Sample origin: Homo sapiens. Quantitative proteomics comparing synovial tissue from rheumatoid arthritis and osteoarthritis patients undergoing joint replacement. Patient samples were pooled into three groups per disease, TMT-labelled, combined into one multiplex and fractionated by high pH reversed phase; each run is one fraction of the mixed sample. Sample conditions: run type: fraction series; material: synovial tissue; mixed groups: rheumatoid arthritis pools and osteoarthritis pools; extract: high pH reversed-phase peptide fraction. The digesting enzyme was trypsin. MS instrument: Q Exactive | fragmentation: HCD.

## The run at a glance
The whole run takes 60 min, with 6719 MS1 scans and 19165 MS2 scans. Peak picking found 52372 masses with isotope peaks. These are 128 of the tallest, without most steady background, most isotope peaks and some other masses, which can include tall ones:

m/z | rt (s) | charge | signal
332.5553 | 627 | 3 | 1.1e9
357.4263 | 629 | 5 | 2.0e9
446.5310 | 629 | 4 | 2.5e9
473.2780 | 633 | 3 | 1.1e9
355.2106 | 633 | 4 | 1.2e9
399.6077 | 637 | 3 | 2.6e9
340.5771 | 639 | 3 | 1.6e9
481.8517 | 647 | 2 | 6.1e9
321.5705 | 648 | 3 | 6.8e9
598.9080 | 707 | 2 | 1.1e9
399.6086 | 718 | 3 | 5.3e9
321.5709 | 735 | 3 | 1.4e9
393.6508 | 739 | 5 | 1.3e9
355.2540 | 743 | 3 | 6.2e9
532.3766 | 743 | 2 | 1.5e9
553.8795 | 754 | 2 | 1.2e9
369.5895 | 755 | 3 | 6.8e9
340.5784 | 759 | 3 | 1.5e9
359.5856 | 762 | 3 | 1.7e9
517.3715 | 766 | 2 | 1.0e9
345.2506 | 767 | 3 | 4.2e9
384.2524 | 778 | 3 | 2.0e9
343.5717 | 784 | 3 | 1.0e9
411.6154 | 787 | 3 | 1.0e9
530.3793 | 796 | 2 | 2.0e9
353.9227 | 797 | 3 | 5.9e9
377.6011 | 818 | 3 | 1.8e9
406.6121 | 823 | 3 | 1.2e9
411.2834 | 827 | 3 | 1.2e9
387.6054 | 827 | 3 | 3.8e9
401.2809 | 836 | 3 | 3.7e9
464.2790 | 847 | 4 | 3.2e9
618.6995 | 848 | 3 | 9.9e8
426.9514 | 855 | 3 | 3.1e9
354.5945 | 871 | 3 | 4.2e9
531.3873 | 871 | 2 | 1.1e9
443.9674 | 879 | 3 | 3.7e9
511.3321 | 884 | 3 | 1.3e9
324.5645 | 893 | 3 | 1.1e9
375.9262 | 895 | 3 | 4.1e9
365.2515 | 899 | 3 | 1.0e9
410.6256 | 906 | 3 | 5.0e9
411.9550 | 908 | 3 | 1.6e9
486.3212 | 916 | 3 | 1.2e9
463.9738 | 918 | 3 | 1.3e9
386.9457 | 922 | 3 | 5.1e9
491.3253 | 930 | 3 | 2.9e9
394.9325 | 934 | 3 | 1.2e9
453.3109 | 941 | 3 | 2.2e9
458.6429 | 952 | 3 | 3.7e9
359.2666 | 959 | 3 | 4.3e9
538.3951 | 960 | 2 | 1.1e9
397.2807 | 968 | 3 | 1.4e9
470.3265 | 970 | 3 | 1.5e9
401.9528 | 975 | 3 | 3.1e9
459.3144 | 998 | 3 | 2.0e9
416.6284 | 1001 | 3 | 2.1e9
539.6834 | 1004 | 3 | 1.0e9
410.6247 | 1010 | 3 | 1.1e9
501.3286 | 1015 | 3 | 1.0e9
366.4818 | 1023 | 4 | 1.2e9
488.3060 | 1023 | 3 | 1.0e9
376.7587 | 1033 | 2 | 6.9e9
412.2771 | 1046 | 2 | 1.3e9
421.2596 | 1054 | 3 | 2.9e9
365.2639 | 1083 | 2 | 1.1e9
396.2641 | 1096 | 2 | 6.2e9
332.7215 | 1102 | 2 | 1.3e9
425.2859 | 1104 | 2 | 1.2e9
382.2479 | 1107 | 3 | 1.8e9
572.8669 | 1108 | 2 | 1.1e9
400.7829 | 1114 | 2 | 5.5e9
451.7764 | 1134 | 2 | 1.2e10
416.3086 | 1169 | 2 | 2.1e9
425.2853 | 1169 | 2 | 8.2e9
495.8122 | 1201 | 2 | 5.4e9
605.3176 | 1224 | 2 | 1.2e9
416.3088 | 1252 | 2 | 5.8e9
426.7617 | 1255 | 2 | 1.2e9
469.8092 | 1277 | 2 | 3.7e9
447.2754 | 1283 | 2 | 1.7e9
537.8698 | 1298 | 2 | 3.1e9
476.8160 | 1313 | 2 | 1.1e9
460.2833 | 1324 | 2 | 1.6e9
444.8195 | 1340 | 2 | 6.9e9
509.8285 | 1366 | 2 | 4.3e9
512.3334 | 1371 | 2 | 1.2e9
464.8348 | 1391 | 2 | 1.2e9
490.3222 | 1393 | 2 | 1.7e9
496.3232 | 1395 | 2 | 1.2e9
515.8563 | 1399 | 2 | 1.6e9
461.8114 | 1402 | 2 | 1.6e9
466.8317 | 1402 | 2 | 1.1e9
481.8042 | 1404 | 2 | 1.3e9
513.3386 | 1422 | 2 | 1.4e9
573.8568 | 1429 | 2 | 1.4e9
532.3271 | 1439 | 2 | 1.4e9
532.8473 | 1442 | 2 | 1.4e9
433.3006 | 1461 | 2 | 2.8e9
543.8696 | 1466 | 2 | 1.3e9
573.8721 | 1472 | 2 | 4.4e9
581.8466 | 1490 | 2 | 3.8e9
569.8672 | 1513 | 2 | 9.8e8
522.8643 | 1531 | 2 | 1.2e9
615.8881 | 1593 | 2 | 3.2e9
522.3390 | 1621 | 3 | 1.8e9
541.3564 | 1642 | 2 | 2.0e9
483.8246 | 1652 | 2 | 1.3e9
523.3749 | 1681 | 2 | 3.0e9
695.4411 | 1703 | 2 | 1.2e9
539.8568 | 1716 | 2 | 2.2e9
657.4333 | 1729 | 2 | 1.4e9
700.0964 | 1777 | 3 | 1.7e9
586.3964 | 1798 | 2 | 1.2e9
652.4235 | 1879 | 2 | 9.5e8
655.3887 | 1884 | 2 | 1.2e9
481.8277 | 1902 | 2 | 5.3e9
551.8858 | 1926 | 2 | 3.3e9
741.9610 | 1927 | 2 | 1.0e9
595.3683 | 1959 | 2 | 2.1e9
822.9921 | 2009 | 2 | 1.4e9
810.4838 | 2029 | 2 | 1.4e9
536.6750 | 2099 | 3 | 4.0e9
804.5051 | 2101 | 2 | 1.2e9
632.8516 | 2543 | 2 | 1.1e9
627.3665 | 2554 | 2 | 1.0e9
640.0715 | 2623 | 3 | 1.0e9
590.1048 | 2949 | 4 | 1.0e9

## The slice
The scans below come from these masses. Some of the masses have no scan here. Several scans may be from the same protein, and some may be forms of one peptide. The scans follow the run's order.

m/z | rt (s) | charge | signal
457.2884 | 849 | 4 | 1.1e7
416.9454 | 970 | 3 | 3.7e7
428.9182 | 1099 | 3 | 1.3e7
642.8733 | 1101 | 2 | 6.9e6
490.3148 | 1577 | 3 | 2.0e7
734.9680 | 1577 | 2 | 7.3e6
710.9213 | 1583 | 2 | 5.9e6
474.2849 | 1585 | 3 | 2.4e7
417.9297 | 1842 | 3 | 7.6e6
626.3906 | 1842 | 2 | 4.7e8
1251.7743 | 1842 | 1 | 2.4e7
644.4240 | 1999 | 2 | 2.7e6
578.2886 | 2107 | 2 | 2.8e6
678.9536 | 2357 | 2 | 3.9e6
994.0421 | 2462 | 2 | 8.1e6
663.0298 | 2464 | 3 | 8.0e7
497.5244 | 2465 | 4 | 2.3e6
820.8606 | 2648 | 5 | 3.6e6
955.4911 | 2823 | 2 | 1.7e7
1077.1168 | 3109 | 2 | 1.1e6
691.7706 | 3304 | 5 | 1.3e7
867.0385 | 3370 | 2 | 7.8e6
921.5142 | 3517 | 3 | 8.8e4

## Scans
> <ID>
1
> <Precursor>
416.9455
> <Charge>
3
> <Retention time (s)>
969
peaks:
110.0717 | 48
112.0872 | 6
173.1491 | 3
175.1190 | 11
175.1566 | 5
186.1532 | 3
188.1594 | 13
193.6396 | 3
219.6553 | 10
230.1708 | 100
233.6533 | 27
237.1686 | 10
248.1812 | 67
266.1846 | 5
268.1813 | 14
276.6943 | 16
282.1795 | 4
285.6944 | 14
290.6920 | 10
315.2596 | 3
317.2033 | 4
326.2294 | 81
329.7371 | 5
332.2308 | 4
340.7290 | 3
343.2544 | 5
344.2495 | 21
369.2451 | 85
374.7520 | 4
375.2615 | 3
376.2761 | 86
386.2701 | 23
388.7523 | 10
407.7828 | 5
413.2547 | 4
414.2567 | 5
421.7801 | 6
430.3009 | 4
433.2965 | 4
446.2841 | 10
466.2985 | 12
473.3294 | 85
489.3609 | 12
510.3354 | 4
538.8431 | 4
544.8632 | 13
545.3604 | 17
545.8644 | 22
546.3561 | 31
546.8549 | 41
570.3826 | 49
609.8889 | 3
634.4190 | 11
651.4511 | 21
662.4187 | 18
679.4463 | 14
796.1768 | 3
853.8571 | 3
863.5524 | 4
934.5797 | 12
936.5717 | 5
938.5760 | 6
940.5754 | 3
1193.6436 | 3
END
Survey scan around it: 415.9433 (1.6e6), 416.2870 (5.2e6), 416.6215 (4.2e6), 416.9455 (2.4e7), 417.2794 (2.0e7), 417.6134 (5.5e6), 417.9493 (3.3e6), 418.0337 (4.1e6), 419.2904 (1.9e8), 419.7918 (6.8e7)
Peaks accounted for: 376.2761 y1, 473.3294 y2, 237.1686 y2^2, 570.3826 y3, 285.6944 y3^2, 863.5524 y6, 386.2701 b1, 193.6396 b1^2, 290.6920 b3^2, 679.4463 b4, 388.7523 b5^2, 466.2985 b2-NH3, 233.6533 b2-NH3^2, 282.1795 b3-NH3^2, 662.4187 b4-NH3, 651.4511 a4, 112.0872 immonium R-NH3, 230.1708 intact tag
Top hit: (+229.16)-RPPVPPK(+229.16)
Probability correct: 98%
From: Amyloid beta A4 precursor protein-binding family B member 1-interacting protein (APBB1IP, Q7Z5R6)

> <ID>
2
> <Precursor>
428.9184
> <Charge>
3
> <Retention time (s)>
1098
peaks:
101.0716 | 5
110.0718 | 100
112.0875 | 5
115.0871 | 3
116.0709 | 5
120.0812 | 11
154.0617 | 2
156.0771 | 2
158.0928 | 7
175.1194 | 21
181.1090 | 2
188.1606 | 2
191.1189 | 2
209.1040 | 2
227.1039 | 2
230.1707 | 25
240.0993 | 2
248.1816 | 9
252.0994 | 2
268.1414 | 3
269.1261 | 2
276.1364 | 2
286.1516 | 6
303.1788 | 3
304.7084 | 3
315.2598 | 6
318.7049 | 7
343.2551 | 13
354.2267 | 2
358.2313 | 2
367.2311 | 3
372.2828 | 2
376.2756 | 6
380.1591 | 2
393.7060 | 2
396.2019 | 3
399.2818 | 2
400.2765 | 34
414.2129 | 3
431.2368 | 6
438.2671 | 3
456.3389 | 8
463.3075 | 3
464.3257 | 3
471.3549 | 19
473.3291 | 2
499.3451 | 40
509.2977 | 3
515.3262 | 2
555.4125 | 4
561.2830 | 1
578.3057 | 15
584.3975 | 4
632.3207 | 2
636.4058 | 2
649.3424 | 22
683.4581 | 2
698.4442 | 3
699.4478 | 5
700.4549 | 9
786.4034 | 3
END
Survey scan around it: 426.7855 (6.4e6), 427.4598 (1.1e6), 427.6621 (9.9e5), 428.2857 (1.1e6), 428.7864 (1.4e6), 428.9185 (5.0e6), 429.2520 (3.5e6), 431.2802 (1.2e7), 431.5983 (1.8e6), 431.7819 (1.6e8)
Peaks accounted for: 175.1194 y1, 303.1788 y2, 431.2368 y3, 578.3057 y4, 649.3424 y5, 786.4034 y6, 393.7060 y6^2, 343.2551 b1, 400.2765 b2, 499.3451 b3, 636.4058 b4, 318.7049 b4^2, 354.2267 b5^2, 158.0928 y1-NH3, 286.1516 y2-NH3, 414.2129 y3-NH3, 561.2830 y4-NH3, 632.3207 y5-NH3, 315.2598 a1, 372.2828 a2, 471.3549 a3, 181.1090 internal HA-CO, 209.1040 internal HA, 276.1364 internal FQ, 101.0716 immonium Q, 110.0718 immonium H, 112.0875 immonium R-NH3, 120.0812 immonium F, 230.1707 intact tag
Top hit: (+229.16)-IGVHAFQQR
Probability correct: 99%
From: Ubiquitin-like protein ISG15 (ISG15, P05161)

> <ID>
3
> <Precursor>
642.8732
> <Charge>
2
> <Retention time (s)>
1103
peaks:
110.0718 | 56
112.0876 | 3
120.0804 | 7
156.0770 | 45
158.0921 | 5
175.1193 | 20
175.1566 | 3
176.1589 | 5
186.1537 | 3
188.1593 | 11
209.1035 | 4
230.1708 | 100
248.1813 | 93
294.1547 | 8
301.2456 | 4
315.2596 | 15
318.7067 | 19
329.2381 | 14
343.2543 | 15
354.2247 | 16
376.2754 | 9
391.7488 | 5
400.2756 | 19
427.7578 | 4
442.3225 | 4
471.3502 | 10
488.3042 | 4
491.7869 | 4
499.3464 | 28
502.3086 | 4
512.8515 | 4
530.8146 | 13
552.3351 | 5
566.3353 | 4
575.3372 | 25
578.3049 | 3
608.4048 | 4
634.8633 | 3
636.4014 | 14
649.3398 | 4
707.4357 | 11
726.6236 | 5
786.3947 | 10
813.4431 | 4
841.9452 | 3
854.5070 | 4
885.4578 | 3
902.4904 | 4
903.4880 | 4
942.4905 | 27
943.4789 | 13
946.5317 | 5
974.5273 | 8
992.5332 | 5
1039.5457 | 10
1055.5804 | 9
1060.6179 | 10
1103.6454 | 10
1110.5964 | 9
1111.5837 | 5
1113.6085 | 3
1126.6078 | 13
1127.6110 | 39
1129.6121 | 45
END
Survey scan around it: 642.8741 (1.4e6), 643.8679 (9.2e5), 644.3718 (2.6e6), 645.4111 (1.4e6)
Same neutral mass as scan 2, at another charge and at about the same time. The peaks in common include scan 2's b3, b4, b4^2, b5^2, y1, y4, y5 and y6.
Peaks accounted for: 175.1193 y1, 578.3049 y4, 649.3398 y5, 786.3947 y6, 885.4578 y7, 942.4905 y8, 343.2543 b1, 400.2756 b2, 499.3464 b3, 636.4014 b4, 318.7067 b4^2, 707.4357 b5, 354.2247 b5^2, 854.5070 b6, 427.7578 b6^2, 491.7869 b7^2, 158.0921 y1-NH3, 315.2596 a1, 471.3502 a3, 608.4048 a4, 294.1547 internal GVH, 110.0718 immonium H, 112.0876 immonium R-NH3, 120.0804 immonium F, 230.1708 intact tag
Top hit: (+229.16)-IGVHAFQQR
Probability correct: 99%
From: Ubiquitin-like protein ISG15 (ISG15, P05161)

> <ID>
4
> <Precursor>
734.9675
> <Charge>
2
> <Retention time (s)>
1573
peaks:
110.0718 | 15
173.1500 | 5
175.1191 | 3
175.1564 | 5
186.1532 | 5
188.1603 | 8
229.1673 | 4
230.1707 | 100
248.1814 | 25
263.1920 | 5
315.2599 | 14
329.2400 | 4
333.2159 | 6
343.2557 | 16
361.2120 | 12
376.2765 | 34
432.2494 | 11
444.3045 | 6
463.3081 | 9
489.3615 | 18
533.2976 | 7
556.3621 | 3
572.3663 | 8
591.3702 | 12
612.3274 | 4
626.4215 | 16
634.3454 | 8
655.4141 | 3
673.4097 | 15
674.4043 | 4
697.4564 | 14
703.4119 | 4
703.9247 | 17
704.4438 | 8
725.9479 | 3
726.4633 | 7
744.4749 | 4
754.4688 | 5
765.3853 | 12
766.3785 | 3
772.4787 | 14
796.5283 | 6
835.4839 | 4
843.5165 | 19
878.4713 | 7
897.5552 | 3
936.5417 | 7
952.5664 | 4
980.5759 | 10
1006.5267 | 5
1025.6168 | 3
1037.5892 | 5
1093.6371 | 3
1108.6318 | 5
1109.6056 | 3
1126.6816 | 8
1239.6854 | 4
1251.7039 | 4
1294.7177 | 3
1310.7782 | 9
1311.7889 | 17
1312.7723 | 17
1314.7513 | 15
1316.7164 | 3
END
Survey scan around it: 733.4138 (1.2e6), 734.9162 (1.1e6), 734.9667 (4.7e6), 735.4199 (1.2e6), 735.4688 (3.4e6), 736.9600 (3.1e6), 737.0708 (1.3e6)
Peaks accounted for: 376.2765 y1, 489.3615 y2, 626.4215 y3, 697.4564 y4, 796.5283 y5, 1126.6816 y8, 343.2557 b1, 444.3045 b2, 572.3663 b3, 673.4097 b4, 772.4787 b5, 843.5165 b6, 980.5759 b7, 754.4688 b5-H2O, 315.2599 a1, 110.0718 immonium H, 230.1707 intact tag
Top hit: (+229.16)-LTQTVAHLK(+229.16)
Probability correct: 99%
From: Ubiquitin-like protein ISG15 (ISG15, P05161)

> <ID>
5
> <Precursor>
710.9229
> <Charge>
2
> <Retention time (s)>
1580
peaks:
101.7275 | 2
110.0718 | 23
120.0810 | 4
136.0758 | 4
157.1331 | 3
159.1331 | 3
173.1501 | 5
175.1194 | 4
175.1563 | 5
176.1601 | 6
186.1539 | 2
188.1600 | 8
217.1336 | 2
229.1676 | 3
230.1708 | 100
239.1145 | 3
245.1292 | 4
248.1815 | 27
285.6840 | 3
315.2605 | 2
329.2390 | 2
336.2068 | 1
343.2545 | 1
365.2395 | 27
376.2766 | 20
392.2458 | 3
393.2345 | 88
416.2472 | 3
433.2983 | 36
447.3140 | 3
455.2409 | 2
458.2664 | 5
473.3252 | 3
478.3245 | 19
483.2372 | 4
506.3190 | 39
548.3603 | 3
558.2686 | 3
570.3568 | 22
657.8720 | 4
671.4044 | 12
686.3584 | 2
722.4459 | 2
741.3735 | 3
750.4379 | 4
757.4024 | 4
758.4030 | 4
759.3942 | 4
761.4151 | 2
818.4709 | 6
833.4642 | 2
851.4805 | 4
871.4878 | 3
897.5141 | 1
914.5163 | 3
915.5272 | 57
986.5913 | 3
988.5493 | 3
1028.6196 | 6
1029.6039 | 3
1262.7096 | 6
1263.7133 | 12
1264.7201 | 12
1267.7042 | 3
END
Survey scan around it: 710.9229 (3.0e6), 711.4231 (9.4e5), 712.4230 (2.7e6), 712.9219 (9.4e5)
Peaks accounted for: 376.2766 y1, 433.2983 y2, 570.3568 y3, 671.4044 y4, 336.2068 y4^2, 818.4709 y5, 915.5272 y6, 458.2664 y6^2, 1028.6196 y7, 393.2345 b1, 506.3190 b2, 750.4379 b4, 851.4805 b5, 988.5493 b6, 897.5141 y6-H2O, 365.2395 a1, 478.3245 a2, 722.4459 a4, 217.1336 internal PF-CO, 239.1145 internal TH, 245.1292 internal PF, 483.2372 internal PFTH, 110.0718 immonium H, 120.0810 immonium F, 136.0758 immonium Y, 230.1708 intact tag
Top hit: (+229.16)-YIPFTHGK(+229.16)
Probability correct: 99%
From: Protein RER1 (RER1, O15258)

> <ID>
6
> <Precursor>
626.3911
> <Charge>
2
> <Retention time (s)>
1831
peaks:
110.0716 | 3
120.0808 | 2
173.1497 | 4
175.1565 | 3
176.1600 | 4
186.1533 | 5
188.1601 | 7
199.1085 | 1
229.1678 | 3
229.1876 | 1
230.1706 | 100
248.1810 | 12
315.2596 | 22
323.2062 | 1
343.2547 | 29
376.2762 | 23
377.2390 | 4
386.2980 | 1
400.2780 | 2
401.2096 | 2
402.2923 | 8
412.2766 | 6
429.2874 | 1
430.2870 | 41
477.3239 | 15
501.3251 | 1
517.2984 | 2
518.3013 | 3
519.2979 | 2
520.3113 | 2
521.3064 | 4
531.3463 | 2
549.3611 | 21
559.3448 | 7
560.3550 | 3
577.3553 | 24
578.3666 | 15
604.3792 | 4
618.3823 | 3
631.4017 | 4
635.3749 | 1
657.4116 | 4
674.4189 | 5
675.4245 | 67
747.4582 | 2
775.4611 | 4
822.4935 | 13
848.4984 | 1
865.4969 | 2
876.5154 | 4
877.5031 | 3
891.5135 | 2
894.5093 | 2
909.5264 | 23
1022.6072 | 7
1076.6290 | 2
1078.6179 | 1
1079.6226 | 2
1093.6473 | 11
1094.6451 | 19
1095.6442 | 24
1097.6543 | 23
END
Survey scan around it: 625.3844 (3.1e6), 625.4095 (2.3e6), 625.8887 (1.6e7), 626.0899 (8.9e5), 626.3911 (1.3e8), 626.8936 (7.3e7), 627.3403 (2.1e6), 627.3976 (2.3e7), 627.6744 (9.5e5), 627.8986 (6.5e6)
Peaks accounted for: 376.2762 y1, 477.3239 y2, 578.3666 y3, 675.4245 y4, 822.4935 y5, 909.5264 y6, 343.2547 b1, 430.2870 b2, 577.3553 b3, 775.4611 b5, 657.4116 y4-H2O, 891.5135 y6-H2O, 412.2766 b2-H2O, 559.3448 b3-H2O, 315.2596 a1, 402.2923 a2, 549.3611 a3, 747.4582 a5, 199.1085 internal PT, 120.0808 immonium F, 230.1706 intact tag
Top hit: (+229.16)-LSFPTTK(+229.16)
Probability correct: 99%
From: Hemoglobin subunit alpha (HBA1, P69905) (or a close relative)

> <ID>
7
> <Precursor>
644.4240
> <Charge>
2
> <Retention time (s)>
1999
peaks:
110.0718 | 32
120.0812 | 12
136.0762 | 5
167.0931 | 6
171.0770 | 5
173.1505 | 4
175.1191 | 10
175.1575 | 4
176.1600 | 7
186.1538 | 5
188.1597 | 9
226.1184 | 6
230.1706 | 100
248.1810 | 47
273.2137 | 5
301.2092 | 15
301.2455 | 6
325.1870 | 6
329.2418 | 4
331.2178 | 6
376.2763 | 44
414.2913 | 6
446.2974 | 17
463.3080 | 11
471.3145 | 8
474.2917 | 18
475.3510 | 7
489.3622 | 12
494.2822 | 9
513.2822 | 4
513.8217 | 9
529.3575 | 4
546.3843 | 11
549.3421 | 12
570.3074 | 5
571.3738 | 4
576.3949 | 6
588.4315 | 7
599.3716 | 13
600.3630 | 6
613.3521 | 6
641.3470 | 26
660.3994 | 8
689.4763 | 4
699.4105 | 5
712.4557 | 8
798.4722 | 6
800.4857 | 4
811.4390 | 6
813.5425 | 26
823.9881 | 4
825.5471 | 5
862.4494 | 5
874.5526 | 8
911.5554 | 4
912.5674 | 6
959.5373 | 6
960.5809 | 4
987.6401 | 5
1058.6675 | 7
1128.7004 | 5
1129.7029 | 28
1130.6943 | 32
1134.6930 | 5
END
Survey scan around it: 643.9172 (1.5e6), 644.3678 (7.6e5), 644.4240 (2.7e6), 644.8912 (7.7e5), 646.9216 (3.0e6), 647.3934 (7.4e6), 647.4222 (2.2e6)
Peaks accounted for: 376.2763 y1, 463.3080 y2, 576.3949 y3, 689.4763 y4, 874.5526 y6, 987.6401 y7, 301.2092 b1, 414.2913 b2, 471.3145 b3, 599.3716 b4, 712.4557 b5, 825.5471 b6, 912.5674 b7, 273.2137 a1, 571.3738 a4, 230.1706 intact tag
Top hit: (+229.16)-ALGQLISK(+229.16)
Probability correct: 99%
From: GPI-anchor transamidase component PIGT (PIGT, Q969N2)

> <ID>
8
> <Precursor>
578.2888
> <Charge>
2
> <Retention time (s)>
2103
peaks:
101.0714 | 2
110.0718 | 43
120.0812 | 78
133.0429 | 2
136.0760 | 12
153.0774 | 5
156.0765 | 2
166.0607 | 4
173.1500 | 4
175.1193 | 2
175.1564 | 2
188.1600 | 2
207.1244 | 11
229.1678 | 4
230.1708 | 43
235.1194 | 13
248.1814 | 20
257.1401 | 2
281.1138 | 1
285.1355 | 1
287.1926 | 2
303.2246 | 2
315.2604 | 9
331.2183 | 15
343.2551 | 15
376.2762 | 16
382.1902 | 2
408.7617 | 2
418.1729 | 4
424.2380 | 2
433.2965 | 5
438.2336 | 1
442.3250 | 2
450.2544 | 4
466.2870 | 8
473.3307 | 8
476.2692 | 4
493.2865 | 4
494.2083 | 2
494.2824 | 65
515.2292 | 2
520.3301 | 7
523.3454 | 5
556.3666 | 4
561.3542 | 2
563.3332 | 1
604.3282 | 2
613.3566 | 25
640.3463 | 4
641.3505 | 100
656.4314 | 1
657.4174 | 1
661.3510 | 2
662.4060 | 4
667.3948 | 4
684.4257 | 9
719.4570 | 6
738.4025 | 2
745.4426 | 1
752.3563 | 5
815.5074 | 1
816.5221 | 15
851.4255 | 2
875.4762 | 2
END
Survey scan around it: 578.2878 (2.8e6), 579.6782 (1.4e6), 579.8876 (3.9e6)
Peaks accounted for: 281.1138 y2, 418.1729 y3, 515.2292 y4, 331.2183 b1, 494.2824 b2, 641.3505 b3, 738.4025 b4, 438.2336 b5^2, 476.2692 b2-H2O, 303.2246 a1, 466.2870 a2, 613.3566 a3, 207.1244 internal PH-CO, 235.1194 internal PH, 257.1401 internal HF-CO, 285.1355 internal HF, 382.1902 internal FPH, 110.0718 immonium H, 120.0812 immonium F, 136.0760 immonium Y, 230.1708 intact tag
Top hit: (+229.16)-TYFPHFD
Probability correct: 85%
From: Hemoglobin subunit alpha (HBA1, P69905) (or a close relative)

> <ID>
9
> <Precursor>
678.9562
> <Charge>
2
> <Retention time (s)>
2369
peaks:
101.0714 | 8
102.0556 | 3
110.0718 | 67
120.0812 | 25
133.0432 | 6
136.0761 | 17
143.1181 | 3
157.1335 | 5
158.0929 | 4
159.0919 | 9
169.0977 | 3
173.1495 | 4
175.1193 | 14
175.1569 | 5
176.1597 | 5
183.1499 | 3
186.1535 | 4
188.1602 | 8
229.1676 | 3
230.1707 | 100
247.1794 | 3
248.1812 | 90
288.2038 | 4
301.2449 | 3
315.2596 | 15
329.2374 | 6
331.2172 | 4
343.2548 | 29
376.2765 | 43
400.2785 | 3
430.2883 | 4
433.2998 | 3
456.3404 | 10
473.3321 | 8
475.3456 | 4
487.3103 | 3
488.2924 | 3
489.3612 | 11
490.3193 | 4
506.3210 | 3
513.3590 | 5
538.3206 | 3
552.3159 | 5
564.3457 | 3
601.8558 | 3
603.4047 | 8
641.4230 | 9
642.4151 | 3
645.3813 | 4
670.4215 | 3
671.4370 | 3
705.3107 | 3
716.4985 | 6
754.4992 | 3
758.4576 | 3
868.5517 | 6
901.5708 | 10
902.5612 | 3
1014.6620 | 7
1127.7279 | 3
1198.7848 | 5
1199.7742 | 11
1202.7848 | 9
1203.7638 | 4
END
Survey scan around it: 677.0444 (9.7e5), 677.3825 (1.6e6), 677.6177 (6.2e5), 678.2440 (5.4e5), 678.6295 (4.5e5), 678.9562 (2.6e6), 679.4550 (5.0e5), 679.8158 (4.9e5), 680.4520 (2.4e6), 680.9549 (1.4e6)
Peaks accounted for: 376.2765 y1, 489.3612 y2, 603.4047 y3, 716.4985 y4, 901.5708 y6, 1014.6620 y7, 343.2548 b1, 456.3404 b2, 513.3590 b3, 641.4230 b4, 754.4992 b5, 868.5517 b6, 315.2596 a1, 101.0714 immonium Q, 230.1707 intact tag
Top hit: (+229.16)-LIGQLNLK(+229.16)
Probability correct: 99%
From: Ubiquitin carboxyl-terminal hydrolase 9X (USP9X, Q93008) (or a close relative)

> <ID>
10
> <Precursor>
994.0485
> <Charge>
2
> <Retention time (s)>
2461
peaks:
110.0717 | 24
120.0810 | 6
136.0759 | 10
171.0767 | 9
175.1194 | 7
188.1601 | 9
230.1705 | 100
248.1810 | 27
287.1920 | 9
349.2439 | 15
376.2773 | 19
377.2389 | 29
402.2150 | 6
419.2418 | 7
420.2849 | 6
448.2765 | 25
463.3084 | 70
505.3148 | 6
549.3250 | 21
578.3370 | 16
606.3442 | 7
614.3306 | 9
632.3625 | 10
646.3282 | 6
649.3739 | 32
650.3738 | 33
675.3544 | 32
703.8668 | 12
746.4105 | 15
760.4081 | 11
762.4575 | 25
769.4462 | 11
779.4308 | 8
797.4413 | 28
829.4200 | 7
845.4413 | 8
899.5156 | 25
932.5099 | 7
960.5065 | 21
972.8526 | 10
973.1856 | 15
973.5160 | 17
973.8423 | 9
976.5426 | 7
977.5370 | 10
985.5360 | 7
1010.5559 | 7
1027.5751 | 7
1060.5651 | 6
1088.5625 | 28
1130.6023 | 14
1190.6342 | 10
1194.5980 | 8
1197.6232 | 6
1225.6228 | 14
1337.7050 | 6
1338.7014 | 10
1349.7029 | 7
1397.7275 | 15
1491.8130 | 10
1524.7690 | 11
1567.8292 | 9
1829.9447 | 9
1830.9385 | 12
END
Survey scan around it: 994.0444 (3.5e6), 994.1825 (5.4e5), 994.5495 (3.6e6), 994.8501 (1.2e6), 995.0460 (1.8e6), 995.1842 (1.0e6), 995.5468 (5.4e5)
Peaks accounted for: 376.2773 y1, 463.3084 y2, 578.3370 y3, 649.3739 y4, 762.4575 y5, 899.5156 y6, 1027.5751 y7, 1190.6342 y8, 1337.7050 y9, 377.2389 b1, 448.2765 b2, 549.3250 b3, 650.3738 b4, 797.4413 b5, 960.5065 b6, 1088.5625 b7, 1225.6228 b8, 1338.7014 b9, 1524.7690 b11, 1010.5559 y7-NH3, 632.3625 b4-H2O, 779.4308 b5-H2O, 349.2439 a1, 420.2849 a2, 769.4462 a5, 932.5099 a6, 1060.5651 a7, 1197.6232 a8, 110.0717 immonium H, 120.0810 immonium F, 136.0759 immonium Y, 230.1705 intact tag
Top hit: (+229.16)-FATTFYQHLADSK(+229.16)
Probability correct: 90%
From: Antithrombin-III (SERPINC1, P01008)

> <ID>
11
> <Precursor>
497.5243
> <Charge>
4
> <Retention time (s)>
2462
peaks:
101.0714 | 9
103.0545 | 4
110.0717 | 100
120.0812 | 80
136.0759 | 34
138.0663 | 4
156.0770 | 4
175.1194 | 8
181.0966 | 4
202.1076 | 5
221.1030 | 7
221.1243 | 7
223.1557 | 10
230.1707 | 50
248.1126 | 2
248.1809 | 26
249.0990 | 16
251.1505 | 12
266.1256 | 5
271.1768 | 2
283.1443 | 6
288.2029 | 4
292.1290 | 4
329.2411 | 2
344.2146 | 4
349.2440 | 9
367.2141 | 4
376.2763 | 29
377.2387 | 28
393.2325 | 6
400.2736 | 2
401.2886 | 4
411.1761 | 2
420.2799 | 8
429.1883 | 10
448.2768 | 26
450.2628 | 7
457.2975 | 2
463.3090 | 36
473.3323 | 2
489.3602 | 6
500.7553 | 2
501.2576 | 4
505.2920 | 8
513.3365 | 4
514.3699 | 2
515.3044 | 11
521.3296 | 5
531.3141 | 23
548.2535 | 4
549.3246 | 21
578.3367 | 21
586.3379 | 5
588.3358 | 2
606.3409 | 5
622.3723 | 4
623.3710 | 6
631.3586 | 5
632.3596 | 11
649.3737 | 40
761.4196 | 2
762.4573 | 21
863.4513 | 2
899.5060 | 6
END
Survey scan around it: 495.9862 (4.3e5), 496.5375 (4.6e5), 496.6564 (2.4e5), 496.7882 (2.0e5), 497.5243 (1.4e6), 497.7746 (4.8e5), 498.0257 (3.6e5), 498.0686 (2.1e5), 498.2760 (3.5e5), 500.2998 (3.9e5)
Same neutral mass as scan 10, at another charge and at about the same time. The peaks in common include scan 10's b1, b2, b3, y1, y2, y3, y4 and y5.
Peaks accounted for: 376.2763 y1, 463.3090 y2, 578.3367 y3, 649.3737 y4, 762.4573 y5, 450.2628 y6^2, 377.2387 b1, 448.2768 b2, 549.3246 b3, 223.1557 y2-H2O^2, 631.3586 y4-H2O, 531.3141 b3-H2O, 632.3596 b4-H2O, 349.2440 a1, 420.2799 a2, 521.3296 a3, 251.1505 internal HL, 266.1256 internal QH, 292.1290 internal YQ, 429.1883 internal YQH, 101.0714 immonium Q, 110.0717 immonium H, 120.0812 immonium F, 136.0759 immonium Y, 230.1707 intact tag
Top hit: (+229.16)-FATTFYQHLADSK(+229.16)
Probability correct: 99%
From: Antithrombin-III (SERPINC1, P01008)

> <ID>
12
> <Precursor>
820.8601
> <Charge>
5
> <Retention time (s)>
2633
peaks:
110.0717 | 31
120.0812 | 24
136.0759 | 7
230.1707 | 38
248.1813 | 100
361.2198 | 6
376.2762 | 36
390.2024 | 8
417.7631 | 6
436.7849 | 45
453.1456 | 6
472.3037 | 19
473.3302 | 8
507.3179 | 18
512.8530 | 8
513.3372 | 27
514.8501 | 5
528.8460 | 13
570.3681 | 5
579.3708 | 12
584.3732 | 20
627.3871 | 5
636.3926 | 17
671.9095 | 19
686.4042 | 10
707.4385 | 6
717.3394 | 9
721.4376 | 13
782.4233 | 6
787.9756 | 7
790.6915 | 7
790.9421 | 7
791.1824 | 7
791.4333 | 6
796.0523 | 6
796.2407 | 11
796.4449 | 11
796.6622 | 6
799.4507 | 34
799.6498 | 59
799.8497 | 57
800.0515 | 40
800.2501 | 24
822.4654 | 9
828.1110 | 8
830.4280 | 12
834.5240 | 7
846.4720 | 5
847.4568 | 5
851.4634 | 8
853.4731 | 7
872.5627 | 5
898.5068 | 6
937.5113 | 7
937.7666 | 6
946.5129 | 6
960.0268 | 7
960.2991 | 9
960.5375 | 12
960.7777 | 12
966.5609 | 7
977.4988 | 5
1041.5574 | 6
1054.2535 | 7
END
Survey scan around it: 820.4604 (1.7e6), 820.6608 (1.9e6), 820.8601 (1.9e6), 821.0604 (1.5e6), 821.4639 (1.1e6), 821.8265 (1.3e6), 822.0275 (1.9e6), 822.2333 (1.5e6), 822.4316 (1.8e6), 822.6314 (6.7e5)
Peaks accounted for: 872.5627 b4, 436.7849 b4^2, 472.3037 b5^2, 528.8460 b6^2, 579.3708 b7^2, 636.3926 b8^2, 671.9095 b9^2, 721.4376 b10^2, 570.3681 b7-H2O^2, 627.3871 b8-H2O^2, 110.0717 immonium H, 230.1707 intact tag
Top hit: (+229.16)-K(+229.16)VADALTNAVAHVDDM(+15.99)PNALSALSDLHAHK(+229.16)LR isolated at M+3
Probability correct: 45%
Next best: (+229.16)-K(+229.16)VADALTNAVAHVDDMP(+15.99)NALSALSDLHAHK(+229.16)LR isolated at M+3 (confidence 10%)
The site of the modification is ambiguous.
From: Hemoglobin subunit alpha (HBA1, P69905) (or a close relative), if the peptide is right

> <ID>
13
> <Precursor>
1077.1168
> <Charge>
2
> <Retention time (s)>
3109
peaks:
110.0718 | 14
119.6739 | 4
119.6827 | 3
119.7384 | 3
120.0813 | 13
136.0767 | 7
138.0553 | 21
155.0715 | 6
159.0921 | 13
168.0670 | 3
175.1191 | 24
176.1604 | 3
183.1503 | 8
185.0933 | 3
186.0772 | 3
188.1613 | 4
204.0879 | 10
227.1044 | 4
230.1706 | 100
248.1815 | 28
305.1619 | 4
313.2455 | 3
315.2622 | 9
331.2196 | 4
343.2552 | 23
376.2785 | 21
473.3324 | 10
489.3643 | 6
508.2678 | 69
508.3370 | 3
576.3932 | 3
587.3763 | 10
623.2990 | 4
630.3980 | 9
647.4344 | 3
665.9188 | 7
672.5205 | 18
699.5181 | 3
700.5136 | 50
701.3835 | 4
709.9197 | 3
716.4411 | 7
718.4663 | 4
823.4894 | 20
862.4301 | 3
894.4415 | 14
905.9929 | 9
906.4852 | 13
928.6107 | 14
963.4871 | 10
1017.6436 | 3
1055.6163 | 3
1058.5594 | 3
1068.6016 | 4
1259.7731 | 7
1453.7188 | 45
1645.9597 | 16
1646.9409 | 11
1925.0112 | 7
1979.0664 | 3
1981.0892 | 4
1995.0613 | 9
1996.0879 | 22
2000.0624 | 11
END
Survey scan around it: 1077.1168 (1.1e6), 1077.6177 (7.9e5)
Peaks accounted for: 175.1191 y1, 508.2678 y3, 623.2990 y4, 894.4415 y7, 1453.7188 y12, 905.9929 y13^2, 343.2552 b1, 700.5136 b2, 1017.6436 b5, 1259.7731 b7, 630.3980 b7^2, 665.9188 b8^2, 716.4411 b9^2, 1645.9597 b11, 823.4894 b11^2, 1979.0664 b13, 305.1619 y2-NH3, 315.2622 a1, 672.5205 a2, 1068.6016 precursor-NH3^2, 120.0813 immonium F, 136.0767 immonium Y, 159.0921 immonium W, 230.1706 intact tag
Top hit: (+229.16)-LK(+229.16)PGYLEATVDWFR
Probability correct: 99%
From: Inorganic pyrophosphatase (PPA1, Q15181)

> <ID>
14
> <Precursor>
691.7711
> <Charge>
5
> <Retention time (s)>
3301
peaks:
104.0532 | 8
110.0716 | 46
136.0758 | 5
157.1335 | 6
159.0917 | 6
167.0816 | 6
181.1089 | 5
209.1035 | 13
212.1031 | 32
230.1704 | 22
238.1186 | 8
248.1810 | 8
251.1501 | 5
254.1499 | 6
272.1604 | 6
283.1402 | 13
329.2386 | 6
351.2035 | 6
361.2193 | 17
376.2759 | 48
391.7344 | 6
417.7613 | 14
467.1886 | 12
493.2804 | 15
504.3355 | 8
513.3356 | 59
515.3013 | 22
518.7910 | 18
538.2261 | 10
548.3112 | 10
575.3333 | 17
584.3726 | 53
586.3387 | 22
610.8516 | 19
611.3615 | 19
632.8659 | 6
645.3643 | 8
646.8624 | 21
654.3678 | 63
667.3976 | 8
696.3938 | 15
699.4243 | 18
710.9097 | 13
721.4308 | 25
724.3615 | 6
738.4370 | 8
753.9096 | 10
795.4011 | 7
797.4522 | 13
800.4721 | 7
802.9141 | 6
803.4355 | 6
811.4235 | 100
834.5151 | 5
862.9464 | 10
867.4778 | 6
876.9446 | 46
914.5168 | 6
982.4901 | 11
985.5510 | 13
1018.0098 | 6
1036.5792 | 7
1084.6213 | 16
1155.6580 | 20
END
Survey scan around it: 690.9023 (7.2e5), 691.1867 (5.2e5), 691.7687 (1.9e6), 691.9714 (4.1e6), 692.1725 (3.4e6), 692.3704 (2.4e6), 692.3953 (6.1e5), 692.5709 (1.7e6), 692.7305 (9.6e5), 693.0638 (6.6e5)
Peaks accounted for: 376.2759 y1, 513.3356 y2, 584.3726 y3, 721.4308 y4, 361.2193 y4^2, 834.5151 y5, 417.7613 y5^2, 1036.5792 y7, 518.7910 y7^2, 575.3333 y8^2, 610.8516 y9^2, 654.3678 y10^2, 710.9097 y11^2, 329.2386 b1, 515.3013 b3, 586.3387 b4, 699.4243 b5, 800.4721 b6, 914.5168 b7, 985.5510 b8, 1084.6213 b9, 1155.6580 b10, 646.8624 b11^2, 696.3938 b12^2, 753.9096 b13^2, 811.4235 b14^2, 876.9446 b15^2, 982.4901 b17^2, 1018.0098 b18^2, 645.3643 y10-H2O^2, 802.9141 b14-NH3^2, 181.1089 internal AH-CO, 209.1035 internal AH, 212.1031 internal PN, 251.1501 internal LH, 254.1499 internal ALS-H2O, 272.1604 internal ALS, 283.1402 internal PNA, 467.1886 internal HVDD, 104.0532 immonium M, 110.0716 immonium H, 230.1704 intact tag
Top hit: (+229.16)-VADALTNAVAHVDDMPNALSALSDLHAHK(+229.16)
Probability correct: 99%
From: Hemoglobin subunit alpha (HBA1, P69905) (or a close relative)

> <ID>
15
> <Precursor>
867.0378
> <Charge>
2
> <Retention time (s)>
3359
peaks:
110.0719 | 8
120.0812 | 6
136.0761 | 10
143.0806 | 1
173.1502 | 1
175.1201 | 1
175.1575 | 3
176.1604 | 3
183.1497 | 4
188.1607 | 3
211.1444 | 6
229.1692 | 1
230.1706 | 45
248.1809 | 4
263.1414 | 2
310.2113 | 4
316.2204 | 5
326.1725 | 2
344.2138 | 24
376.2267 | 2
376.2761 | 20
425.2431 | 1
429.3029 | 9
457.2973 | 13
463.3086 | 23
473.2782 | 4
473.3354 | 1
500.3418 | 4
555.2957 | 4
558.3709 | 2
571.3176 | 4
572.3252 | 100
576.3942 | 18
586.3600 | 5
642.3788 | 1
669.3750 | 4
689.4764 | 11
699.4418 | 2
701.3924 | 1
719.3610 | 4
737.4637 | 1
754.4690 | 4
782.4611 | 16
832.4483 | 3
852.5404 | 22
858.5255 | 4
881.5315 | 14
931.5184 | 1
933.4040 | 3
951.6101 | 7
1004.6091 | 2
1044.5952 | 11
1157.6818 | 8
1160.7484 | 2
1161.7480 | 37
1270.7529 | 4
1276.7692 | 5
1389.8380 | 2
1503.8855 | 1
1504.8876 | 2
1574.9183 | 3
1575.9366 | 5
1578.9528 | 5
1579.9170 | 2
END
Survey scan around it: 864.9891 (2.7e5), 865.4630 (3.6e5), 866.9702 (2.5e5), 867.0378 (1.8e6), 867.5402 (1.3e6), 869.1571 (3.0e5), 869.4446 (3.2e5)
Peaks accounted for: 376.2761 y1, 463.3086 y2, 576.3942 y3, 689.4764 y4, 852.5404 y5, 951.6101 y6, 1161.7480 y8, 1276.7692 y9, 344.2138 b1, 457.2973 b2, 572.3252 b3, 669.3750 b4, 782.4611 b5, 881.5315 b6, 1044.5952 b7, 1157.6818 b8, 1270.7529 b9, 555.2957 b3-NH3, 316.2204 a1, 429.3029 a2, 754.4690 a5, 858.5255 precursor-NH3^2, 183.1497 internal PL-CO, 211.1444 internal PL, 263.1414 internal VY, 310.2113 internal PLV, 326.1725 internal LDP, 376.2267 internal LVY, 425.2431 internal DPLV, 473.2782 internal PLVY, 586.3600 internal PLVYL, 699.4418 internal PLVYLL, 136.0761 immonium Y, 230.1706 intact tag
Top hit: (+229.16)-NLDPLVYLLSK(+229.16)
Probability correct: 99%
From: Gamma-tubulin complex component 2 (TUBGCP2, Q9BSJ2)

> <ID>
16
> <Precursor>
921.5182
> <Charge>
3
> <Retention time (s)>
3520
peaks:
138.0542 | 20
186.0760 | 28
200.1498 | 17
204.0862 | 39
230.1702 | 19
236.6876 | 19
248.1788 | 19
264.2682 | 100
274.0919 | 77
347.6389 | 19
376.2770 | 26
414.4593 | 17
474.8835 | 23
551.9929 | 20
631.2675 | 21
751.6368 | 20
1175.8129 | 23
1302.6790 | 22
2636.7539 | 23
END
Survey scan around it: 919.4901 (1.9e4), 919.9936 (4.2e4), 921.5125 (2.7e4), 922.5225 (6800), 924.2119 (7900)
Peaks accounted for: no assignments
Top hit: unidentified

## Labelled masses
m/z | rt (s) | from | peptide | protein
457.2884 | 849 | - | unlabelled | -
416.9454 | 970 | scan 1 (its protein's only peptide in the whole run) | (+229.16)-RPPVPPK(+229.16) | APBB1IP (rests on one peptide)
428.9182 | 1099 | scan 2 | (+229.16)-IGVHAFQQR | ISG15
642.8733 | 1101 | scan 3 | (+229.16)-IGVHAFQQR | ISG15
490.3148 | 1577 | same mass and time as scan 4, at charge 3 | (+229.16)-LTQTVAHLK(+229.16) | ISG15
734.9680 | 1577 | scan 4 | (+229.16)-LTQTVAHLK(+229.16) | ISG15
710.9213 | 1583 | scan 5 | (+229.16)-YIPFTHGK(+229.16) | RER1
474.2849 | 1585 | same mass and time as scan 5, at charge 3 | (+229.16)-YIPFTHGK(+229.16) | RER1
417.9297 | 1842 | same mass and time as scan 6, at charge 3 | (+229.16)-LSFPTTK(+229.16) | HBA1 (or a close relative)
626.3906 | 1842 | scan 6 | (+229.16)-LSFPTTK(+229.16) | HBA1 (or a close relative)
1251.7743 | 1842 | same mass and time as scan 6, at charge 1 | (+229.16)-LSFPTTK(+229.16) | HBA1 (or a close relative)
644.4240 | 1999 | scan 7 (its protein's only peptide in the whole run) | (+229.16)-ALGQLISK(+229.16) | PIGT (rests on one peptide)
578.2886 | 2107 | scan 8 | (+229.16)-TYFPHFD | HBA1 (or a close relative)
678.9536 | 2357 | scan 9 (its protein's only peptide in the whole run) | (+229.16)-LIGQLNLK(+229.16) | USP9X (or a close relative) (rests on one peptide)
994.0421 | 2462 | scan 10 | (+229.16)-FATTFYQHLADSK(+229.16) | SERPINC1
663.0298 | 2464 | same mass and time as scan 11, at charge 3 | (+229.16)-FATTFYQHLADSK(+229.16) | SERPINC1
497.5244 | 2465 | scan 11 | (+229.16)-FATTFYQHLADSK(+229.16) | SERPINC1
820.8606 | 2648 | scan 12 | (+229.16)-K(+229.16)VADALTNAVAHVDDM(+15.99)PNALSALSDLHAHK(+229.16)LR isolated at M+3 (only a guess) | HBA1 (or a close relative), if the peptide is right
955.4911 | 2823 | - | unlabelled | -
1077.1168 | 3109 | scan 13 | (+229.16)-LK(+229.16)PGYLEATVDWFR | PPA1
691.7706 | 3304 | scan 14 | (+229.16)-VADALTNAVAHVDDMPNALSALSDLHAHK(+229.16) | HBA1 (or a close relative)
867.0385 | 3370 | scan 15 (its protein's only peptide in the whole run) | (+229.16)-NLDPLVYLLSK(+229.16) | TUBGCP2 (rests on one peptide)
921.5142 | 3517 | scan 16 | unlabelled | -

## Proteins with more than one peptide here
- Scans 2, 3 and 4: 2 peptides of Ubiquitin-like protein ISG15 (ISG15, P05161). These scans cover residues 36-44 and 100-108 of its 165 residues.
- Scans 6, 8 and 14: 3 peptides of Hemoglobin subunit alpha (HBA1, P69905). These scans cover residues 35-48 and 63-91 of its 142 residues. 1 of the peptides could also come from a close relative. Scan 12 may belong here too.